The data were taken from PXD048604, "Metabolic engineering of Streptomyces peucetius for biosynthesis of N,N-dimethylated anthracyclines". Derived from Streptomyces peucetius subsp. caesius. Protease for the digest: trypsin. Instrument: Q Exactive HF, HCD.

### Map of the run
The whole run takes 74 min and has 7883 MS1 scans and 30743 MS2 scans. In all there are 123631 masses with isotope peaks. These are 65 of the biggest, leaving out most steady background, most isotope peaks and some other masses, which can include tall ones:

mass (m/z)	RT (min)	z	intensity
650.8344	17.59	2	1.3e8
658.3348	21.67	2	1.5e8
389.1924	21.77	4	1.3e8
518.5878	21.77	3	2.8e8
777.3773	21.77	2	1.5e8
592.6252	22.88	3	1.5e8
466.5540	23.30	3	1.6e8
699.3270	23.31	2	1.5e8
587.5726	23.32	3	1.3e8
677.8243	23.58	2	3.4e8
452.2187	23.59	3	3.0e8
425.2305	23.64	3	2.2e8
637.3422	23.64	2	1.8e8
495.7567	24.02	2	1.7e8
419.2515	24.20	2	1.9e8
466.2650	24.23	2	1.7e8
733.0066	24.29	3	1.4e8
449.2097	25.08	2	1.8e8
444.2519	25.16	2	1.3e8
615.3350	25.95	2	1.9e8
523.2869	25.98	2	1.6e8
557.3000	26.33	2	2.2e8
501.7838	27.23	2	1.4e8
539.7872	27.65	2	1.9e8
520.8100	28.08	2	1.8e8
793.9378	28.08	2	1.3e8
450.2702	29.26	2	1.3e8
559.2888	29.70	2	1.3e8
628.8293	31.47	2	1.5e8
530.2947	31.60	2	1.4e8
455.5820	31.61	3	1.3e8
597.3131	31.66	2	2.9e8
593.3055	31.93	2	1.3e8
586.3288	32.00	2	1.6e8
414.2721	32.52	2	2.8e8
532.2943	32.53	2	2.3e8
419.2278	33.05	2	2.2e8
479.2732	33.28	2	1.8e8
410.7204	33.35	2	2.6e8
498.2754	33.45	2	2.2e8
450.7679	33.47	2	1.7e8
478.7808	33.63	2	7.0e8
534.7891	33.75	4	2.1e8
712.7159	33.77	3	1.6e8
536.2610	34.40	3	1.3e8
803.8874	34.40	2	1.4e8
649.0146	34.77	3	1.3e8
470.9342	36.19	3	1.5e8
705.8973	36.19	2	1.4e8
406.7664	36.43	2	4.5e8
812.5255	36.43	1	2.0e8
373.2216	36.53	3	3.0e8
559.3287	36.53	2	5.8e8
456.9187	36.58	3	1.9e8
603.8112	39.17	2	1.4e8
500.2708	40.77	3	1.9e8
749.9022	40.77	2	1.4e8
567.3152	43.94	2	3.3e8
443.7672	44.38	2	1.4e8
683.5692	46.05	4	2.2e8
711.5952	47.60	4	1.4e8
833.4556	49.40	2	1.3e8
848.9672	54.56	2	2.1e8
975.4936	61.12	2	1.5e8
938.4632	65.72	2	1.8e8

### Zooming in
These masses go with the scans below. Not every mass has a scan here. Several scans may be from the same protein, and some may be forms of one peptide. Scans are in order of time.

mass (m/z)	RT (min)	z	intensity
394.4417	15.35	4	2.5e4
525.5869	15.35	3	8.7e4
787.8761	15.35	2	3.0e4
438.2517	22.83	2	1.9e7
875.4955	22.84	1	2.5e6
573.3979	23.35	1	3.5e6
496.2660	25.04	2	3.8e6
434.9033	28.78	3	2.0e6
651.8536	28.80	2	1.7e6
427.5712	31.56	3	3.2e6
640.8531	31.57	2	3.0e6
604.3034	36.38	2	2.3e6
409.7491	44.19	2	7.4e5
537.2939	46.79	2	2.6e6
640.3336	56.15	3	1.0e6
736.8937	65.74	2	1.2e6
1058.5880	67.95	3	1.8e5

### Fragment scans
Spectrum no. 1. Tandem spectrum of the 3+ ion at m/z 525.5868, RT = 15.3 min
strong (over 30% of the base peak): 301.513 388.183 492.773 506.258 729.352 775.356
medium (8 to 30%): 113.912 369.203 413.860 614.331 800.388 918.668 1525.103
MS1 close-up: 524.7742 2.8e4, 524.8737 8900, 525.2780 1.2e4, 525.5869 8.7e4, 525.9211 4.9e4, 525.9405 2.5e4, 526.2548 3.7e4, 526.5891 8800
Annotation:
369.203: y3
506.258: y4
775.356: y7
388.183: y7²⁺
614.331: b5
729.352: b6
800.388: b7
Putative IDs:
1) RLETNDAPGDHHGR (confidence 90%)

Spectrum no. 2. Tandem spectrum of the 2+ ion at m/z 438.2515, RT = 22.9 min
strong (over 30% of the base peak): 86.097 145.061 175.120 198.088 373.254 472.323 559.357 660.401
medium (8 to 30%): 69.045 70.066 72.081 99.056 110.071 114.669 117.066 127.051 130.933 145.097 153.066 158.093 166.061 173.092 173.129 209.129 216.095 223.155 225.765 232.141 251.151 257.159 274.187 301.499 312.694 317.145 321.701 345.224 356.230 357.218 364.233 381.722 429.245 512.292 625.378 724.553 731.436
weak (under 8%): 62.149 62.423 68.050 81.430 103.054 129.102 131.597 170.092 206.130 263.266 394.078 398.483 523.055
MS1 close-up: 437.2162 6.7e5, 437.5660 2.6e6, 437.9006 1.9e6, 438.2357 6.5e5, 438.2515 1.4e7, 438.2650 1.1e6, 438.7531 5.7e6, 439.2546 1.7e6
Annotation:
175.120: y1
274.187: y2
373.254: y3
472.323: y4
559.357: y5
660.401: y6
731.436: y7
145.061: b2
216.095: b3
317.145: b4
158.093: y1-NH3
257.159: y2-NH3
356.230: y3-NH3
321.701: y6-H2O²⁺
357.218: y7-H2O²⁺
127.051: b2-H2O
198.088: b3-H2O
117.066: a2
429.245: parent-H2O²⁺
145.097: AT-CO internal
173.092: AT internal
72.081: V immonium
Putative IDs:
1) GSATSVVVR (confidence 99%)

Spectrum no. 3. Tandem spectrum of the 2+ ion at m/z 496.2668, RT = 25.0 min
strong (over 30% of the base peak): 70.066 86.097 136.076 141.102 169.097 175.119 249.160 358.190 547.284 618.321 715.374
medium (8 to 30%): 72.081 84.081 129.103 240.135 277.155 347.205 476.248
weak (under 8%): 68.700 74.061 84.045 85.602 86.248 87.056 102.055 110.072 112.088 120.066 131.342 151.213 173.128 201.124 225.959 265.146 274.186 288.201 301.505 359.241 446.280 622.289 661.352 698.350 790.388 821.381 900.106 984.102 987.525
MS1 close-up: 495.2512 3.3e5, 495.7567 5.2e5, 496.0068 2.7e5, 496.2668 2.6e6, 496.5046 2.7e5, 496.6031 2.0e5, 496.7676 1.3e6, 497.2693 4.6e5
Annotation:
175.119: y1
347.205: y3
476.248: y4
547.284: y5
618.321: y6
715.374: y7
358.190: y7²⁺
277.155: b2
698.350: y7-NH3
249.160: a2
141.102: PA-CO internal
169.097: PA internal
240.135: PAA internal
70.066: P immonium
74.061: T immonium
84.045: E-H2O immonium
86.097: L/I immonium
102.055: E immonium
112.088: R-NH3 immonium
136.076: Y immonium
Putative IDs:
1) YLPAAETAR (confidence 99%)

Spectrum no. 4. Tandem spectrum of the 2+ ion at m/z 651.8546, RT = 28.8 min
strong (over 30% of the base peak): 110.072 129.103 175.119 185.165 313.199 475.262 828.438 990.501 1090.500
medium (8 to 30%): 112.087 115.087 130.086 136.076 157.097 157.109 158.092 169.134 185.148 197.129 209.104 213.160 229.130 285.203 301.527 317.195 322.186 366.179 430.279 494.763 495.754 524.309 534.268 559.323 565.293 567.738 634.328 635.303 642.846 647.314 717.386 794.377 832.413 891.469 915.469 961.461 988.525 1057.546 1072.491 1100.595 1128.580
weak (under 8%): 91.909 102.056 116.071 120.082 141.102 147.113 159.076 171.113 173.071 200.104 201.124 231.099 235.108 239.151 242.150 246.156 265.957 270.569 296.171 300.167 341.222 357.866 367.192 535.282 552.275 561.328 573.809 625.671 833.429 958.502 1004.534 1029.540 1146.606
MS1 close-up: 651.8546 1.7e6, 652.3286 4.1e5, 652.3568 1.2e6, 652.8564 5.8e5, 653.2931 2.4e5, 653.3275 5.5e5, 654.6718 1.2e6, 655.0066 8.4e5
Annotation:
175.119: y1
246.156: y2
317.195: y3
475.262: y5
647.314: y7
794.377: y8
990.501: y10
495.754: y10²⁺
1146.606: y11
573.809: y11²⁺
157.097: b2
313.199: b3
828.438: b8
915.469: b9
1057.546: b11
1128.580: b12
157.109: y1-H2O
158.092: y1-NH3
229.130: y2-NH3
300.167: y3-NH3
565.293: y11-NH3²⁺
296.171: b3-NH3
129.103: a2
285.203: a3
642.846: parent-H2O²⁺
159.076: SA internal
169.134: PV-CO internal
197.129: PV internal
112.087: R-NH3 immonium
120.082: F immonium
Putative IDs:
1) GVRPVFGDSAAAR (confidence 90%)
Probable co-eluting peptide: LVEEDGTEIAAR [z=2] - b2 213.160, y4 430.279, y5 559.323, y7 717.386, y8 832.413, y9 961.461, y10 1090.500

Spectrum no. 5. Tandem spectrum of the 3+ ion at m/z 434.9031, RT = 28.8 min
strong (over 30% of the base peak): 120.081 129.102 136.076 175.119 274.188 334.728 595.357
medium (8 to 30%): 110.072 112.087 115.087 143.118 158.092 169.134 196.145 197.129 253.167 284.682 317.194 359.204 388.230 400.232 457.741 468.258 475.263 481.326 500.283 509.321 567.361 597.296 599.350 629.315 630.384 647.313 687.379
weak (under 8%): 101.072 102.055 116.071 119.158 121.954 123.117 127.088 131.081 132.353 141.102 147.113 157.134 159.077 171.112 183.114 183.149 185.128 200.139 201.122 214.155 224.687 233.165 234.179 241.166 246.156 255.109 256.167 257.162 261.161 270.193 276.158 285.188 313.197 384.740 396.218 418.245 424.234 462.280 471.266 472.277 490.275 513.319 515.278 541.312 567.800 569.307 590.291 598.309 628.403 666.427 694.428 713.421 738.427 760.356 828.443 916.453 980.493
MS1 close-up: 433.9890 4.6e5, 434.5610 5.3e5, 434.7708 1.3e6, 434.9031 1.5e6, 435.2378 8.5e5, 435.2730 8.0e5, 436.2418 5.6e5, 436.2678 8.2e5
Same neutral mass as scan 4, in a different charge state and at about the same time. Shared peaks include scan 4's b3, b8, y1, y2, y3, y5 and y7.
Annotation:
175.119: y1
246.156: y2
317.194: y3
388.230: y4
475.263: y5
590.291: y6
647.313: y7
313.197: b3
509.321: b5
828.443: b8
158.092: y1-NH3
129.102: a2
481.326: a5
112.087: R-NH3 immonium
120.081: F immonium
Putative IDs:
1) GVRPVFGDSAAAR (confidence 99%)
Probable co-eluting peptide: IRVPEVR [z=2] - b2 270.193, y2 274.188, y4 500.283, b5 595.357, y5 599.350, b6 694.428

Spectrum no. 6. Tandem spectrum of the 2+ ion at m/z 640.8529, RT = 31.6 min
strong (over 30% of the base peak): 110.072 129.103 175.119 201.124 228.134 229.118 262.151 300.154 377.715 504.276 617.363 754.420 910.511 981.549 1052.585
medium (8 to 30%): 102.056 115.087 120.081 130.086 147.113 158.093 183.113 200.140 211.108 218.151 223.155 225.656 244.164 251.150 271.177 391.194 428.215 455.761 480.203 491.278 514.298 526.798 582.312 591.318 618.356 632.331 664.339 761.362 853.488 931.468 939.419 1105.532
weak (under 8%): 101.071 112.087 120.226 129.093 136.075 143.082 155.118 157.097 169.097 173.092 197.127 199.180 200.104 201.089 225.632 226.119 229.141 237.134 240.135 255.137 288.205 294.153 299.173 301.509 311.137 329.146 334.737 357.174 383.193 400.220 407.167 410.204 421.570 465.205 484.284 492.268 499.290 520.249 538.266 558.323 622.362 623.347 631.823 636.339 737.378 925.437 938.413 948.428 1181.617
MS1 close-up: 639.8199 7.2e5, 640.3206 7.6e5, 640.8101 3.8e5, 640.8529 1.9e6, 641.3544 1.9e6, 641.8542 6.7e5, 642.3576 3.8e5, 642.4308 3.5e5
Annotation:
175.119: y1
262.151: y2
391.194: y3
504.276: y4
617.363: y5
754.420: y6
377.715: y6²⁺
853.488: y7
910.511: y8
455.761: y8²⁺
981.549: y9
491.278: y9²⁺
1052.585: y10
526.798: y10²⁺
1181.617: y11
591.318: y11²⁺
229.118: b2
300.154: b3
428.215: b5
664.339: b7
158.093: y1-NH3
582.312: y11-H2O²⁺
211.108: b2-H2O
410.204: b5-H2O
201.124: a2
400.220: a5
632.331: parent-NH3²⁺
115.087: AA-CO internal
129.103: GV-CO internal
143.082: AA internal
157.097: GV internal
173.092: EA-CO internal
200.104: AAG internal
201.089: EA internal
223.155: HI-CO internal
228.134: AGV internal
237.134: VH internal
251.150: HI internal
299.173: AAGV internal
329.146: EAAG internal
102.056: E immonium
110.072: H immonium
112.087: R-NH3 immonium
229.141: AGV internal isotope
Putative IDs:
1) VEAAGVHIIESR (confidence 99%)

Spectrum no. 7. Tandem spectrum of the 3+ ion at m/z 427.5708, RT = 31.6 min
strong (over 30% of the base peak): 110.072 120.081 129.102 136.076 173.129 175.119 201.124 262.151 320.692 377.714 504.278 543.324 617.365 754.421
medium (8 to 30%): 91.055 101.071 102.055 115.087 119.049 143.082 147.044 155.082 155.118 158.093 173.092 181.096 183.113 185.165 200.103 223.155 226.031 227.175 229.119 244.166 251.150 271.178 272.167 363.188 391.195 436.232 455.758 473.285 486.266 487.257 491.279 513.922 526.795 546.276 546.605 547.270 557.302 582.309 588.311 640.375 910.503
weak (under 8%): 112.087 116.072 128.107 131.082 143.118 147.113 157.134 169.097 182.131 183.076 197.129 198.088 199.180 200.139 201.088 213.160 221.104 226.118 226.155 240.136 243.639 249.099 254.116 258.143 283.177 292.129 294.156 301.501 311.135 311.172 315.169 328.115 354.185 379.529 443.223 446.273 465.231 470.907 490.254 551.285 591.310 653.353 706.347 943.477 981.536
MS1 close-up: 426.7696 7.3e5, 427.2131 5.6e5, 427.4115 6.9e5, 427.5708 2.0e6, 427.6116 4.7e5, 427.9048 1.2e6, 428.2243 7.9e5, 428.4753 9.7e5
Same neutral mass as scan 6, at another charge and at about the same time. Recurring here: scan 6's y6, y6²⁺, y8, y8²⁺, y9, y9²⁺, y10²⁺ and y11²⁺.
Annotation:
175.119: y1
262.151: y2
391.195: y3
504.278: y4
617.365: y5
754.421: y6
377.714: y6²⁺
910.503: y8
455.758: y8²⁺
981.536: y9
491.279: y9²⁺
526.795: y10²⁺
591.310: y11²⁺
229.119: b2
158.093: y1-NH3
486.266: y4-H2O
487.257: y4-NH3
243.639: y4-H2O²⁺
582.309: y11-H2O²⁺
201.124: a2
200.103: AAG internal
294.156: GVH internal
102.055: E immonium
110.072: H immonium
112.087: R-NH3 immonium
Putative IDs:
1) VEAAGVHIIESR (confidence 99%)

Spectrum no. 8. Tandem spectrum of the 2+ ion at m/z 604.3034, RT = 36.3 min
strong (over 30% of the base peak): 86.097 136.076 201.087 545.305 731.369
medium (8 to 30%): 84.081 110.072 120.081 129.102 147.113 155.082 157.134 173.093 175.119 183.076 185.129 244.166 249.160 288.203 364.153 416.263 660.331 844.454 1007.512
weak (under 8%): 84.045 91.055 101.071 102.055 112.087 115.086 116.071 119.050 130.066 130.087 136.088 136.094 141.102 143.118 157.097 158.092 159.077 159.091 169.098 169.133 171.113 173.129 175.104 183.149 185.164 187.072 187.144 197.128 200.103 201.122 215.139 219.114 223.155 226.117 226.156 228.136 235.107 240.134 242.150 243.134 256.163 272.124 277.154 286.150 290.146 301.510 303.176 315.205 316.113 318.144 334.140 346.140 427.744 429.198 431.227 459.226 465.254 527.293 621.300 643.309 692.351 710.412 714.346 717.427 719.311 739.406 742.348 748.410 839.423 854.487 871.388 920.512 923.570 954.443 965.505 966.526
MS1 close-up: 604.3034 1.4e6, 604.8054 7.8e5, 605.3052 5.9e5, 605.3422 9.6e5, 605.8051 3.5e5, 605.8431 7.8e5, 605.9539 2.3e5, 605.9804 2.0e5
Annotation:
175.119: y1
303.176: y2
416.263: y3
545.305: y4
660.331: y5
731.369: y6
844.454: y7
1007.512: y8
201.087: b2
364.153: b3
158.092: y1-NH3
286.150: y2-NH3
527.293: y4-H2O
643.309: y5-NH3
714.346: y6-NH3
183.076: b2-H2O
346.140: b3-H2O
459.226: b4-H2O
102.055: a1
173.093: a2
157.134: IA-CO internal
159.077: AD-CO internal
185.129: IA internal
187.072: AD internal
215.139: EL-CO internal
235.107: AY internal
242.150: LQ internal
243.134: EL internal
249.160: YI-CO internal
277.154: YI internal
316.113: ADE internal
429.198: IADE internal
84.045: E-H2O immonium
86.097: L/I immonium
101.071: Q immonium
112.087: R-NH3 immonium
136.076: Y immonium
Putative IDs:
1) EAYIADELQR (confidence 99%)

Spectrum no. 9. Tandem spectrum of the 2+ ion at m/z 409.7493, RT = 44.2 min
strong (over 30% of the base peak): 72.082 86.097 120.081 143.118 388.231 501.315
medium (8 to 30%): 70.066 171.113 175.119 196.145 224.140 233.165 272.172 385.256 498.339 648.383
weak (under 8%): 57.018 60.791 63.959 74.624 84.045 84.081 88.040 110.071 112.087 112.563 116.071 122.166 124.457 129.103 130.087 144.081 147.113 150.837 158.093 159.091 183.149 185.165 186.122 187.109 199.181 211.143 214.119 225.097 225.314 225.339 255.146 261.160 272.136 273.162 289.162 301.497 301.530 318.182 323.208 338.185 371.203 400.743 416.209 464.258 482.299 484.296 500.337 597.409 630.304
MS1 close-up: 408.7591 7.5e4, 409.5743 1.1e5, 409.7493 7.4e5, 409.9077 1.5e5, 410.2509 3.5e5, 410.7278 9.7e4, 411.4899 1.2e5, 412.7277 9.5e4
Annotation:
175.119: y1
289.162: y2
388.231: y3
501.315: y4
648.383: y5
171.113: b2
318.182: b3
158.093: y1-NH3
272.136: y2-NH3
371.203: y3-NH3
143.118: a2
400.743: parent-H2O²⁺
186.122: VN-CO internal
214.119: VN internal
233.165: LF-CO internal
261.160: LF internal
72.082: V immonium
86.097: L/I immonium
112.087: R-NH3 immonium
120.081: F immonium
Putative IDs:
1) GLFLVNR (confidence 99%)

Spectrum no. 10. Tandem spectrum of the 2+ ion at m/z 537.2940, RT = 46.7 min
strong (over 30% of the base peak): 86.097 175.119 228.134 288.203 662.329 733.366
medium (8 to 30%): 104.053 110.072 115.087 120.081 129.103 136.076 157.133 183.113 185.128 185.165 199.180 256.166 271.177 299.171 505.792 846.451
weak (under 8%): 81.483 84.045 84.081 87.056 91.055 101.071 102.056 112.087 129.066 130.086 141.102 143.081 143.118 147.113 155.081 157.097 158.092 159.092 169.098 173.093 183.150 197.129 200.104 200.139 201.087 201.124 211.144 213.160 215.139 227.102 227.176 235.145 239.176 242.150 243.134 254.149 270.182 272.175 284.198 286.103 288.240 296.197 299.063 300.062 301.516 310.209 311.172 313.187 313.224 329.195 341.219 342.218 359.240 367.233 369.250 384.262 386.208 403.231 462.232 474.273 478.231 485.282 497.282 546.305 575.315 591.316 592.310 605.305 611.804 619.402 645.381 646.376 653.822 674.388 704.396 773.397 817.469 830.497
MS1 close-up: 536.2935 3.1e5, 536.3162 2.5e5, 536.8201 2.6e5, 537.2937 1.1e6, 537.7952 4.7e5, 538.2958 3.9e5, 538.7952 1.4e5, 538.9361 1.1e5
Annotation:
175.119: y1
288.203: y2
403.231: y3
605.305: y5
662.329: y6
733.366: y7
846.451: y8
129.066: b2
228.134: b3
341.219: b4
158.092: y1-NH3
271.177: y2-NH3
386.208: y3-NH3
101.071: a2
200.139: a3
313.224: a4
129.103: GV-CO internal
157.097: GV internal
157.133: LA-CO internal
185.128: LA internal
185.165: VL-CO internal
213.160: VL internal
242.150: LAG internal
270.182: GVL internal
284.198: VLA internal
86.097: L/I immonium
104.053: M immonium
112.087: R-NH3 immonium
Putative IDs:
1) AGVLAGMADLR (confidence 99%)

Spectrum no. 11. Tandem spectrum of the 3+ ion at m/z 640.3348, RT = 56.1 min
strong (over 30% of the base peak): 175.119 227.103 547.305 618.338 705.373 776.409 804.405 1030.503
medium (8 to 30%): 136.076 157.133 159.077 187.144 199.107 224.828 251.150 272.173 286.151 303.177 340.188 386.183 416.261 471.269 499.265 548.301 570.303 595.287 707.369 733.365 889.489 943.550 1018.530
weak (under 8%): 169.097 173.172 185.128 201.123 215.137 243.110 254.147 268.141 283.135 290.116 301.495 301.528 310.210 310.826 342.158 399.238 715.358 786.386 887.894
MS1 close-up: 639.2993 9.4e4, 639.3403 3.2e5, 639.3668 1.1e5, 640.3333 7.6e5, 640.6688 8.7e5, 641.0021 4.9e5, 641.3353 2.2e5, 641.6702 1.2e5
Annotation:
175.119: y1
303.177: y2
416.261: y3
547.305: y4
618.338: y5
705.373: y6
776.409: y7
889.489: y8
1018.530: y9
386.183: b3
499.265: b4
570.303: b5
733.365: b6
804.405: b7
1030.503: b9
286.151: y2-NH3
399.238: y3-NH3
715.358: b6-H2O
786.386: b7-H2O
471.269: a4
157.133: LA-CO internal
159.077: AS internal
169.097: AP internal
185.128: LA internal
199.107: PE-CO internal
227.103: PE internal
251.150: HL internal
290.116: SAM internal
340.188: PEI internal
136.076: Y immonium
Putative IDs:
1) FTHLAYAPEIASAMLQR (confidence 99%)

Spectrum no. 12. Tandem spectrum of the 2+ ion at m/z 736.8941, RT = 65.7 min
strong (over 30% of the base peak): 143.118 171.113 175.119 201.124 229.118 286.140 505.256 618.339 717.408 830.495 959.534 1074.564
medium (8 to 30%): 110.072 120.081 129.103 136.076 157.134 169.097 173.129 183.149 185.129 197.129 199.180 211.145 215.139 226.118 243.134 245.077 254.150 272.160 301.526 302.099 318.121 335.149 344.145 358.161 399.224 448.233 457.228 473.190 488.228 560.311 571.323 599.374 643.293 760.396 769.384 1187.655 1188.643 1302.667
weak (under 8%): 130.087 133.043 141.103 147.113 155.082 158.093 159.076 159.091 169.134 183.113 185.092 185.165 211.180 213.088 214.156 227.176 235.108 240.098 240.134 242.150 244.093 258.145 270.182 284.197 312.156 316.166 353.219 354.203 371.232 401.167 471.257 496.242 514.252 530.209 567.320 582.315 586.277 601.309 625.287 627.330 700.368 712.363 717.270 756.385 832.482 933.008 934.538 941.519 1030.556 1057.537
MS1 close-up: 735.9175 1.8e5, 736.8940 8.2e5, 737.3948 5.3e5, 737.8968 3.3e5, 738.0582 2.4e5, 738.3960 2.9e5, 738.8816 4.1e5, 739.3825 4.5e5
Annotation:
175.119: y1
335.149: y2
448.233: y3
505.256: y4
618.339: y5
717.408: y6
830.495: y7
959.534: y8
1074.564: y9
1187.655: y10
1302.667: y11
171.113: b2
286.140: b3
399.224: b4
514.252: b5
643.293: b6
756.385: b7
158.093: y1-NH3
318.121: y2-NH3
488.228: y4-NH3
601.309: y5-NH3
941.519: y8-H2O
1057.537: y9-NH3
496.242: b5-H2O
625.287: b6-H2O
143.118: a2
258.145: a3
371.232: a4
201.124: ID-CO internal
215.139: EI-CO internal
229.118: ID internal
243.134: EI internal
245.077: DE internal
270.182: VLG internal
284.197: LGL internal
344.145: DLD internal
358.161: LDE internal
457.228: IDLD internal
473.190: DLDE internal
133.043: C(cam) immonium
Putative IDs:
1) GIDLDEIVLGLC[Carbamidomethyl]R (confidence 99%)

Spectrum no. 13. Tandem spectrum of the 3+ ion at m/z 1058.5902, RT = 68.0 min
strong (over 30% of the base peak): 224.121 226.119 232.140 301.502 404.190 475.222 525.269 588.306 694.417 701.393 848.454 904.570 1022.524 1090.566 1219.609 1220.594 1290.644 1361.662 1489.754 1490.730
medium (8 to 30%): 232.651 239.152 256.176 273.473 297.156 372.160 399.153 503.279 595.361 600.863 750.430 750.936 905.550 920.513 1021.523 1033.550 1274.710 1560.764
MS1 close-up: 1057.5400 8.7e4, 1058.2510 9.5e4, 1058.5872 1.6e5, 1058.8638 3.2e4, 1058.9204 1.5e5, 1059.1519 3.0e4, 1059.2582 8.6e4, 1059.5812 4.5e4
Annotation:
232.140: y2
404.190: y4
475.222: y5
588.306: y6
701.393: y7
848.454: y8
1033.550: y10
1090.566: y11
1219.609: y12
1290.644: y13
1361.662: y14
1489.754: y16
1560.764: y17
1022.524: y22²⁺
256.176: b2
595.361: b5
694.417: b6
904.570: b8
600.863: b11²⁺
750.430: b14²⁺
239.152: b2-NH3
226.119: PQ internal
297.156: PQA internal
525.269: PQALD internal
750.936: b14²⁺ isotope
Putative IDs:
1) VRPLEVPLPQALDALAGAAAEGNAFLLAGDGR at M+1 (confidence 90%)

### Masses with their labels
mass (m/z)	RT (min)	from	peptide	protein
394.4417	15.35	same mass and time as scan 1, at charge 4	RLETNDAPGDHHGR	-
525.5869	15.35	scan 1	RLETNDAPGDHHGR	-
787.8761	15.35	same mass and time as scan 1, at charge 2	RLETNDAPGDHHGR	-
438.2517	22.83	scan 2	GSATSVVVR	-
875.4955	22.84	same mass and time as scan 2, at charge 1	GSATSVVVR	-
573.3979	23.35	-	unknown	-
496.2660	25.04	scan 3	YLPAAETAR	SpoIIE family protein phosphatase (A0ABY6IDY9)
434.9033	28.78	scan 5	GVRPVFGDSAAAR	SpoIIE family protein phosphatase (A0ABY6IDY9)
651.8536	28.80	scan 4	GVRPVFGDSAAAR	SpoIIE family protein phosphatase (A0ABY6IDY9)
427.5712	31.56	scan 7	VEAAGVHIIESR	SPFH domain-containing protein (A0ABY6II18)
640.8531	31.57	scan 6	VEAAGVHIIESR	SPFH domain-containing protein (A0ABY6II18)
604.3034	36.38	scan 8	EAYIADELQR	SpoIIE family protein phosphatase (A0ABY6IDY9)
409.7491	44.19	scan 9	GLFLVNR	SpoIIE family protein phosphatase (A0ABY6IDY9)
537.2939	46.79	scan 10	AGVLAGMADLR	-
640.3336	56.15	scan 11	FTHLAYAPEIASAMLQR	SPFH domain-containing protein (A0ABY6II18)
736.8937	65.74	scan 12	GIDLDEIVLGLC[Carbamidomethyl]R	SpoIIE family protein phosphatase (A0ABY6IDY9)
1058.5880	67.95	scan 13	VRPLEVPLPQALDALAGAAAEGNAFLLAGDGR at M+1	-

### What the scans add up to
- Scans 3, 4, 5, 8, 9 and 12: 5 peptides of SpoIIE family protein phosphatase (OGH68_23625, A0ABY6IDY9). These scans cover residues 84-96, 180-192, 265-274, 293-301 and 602-608 of its 632 residues.
- Scans 6, 7 and 11: 2 peptides of SPFH domain-containing protein (OGH68_23605, A0ABY6II18). These scans cover residues 223-251 of its 320 residues.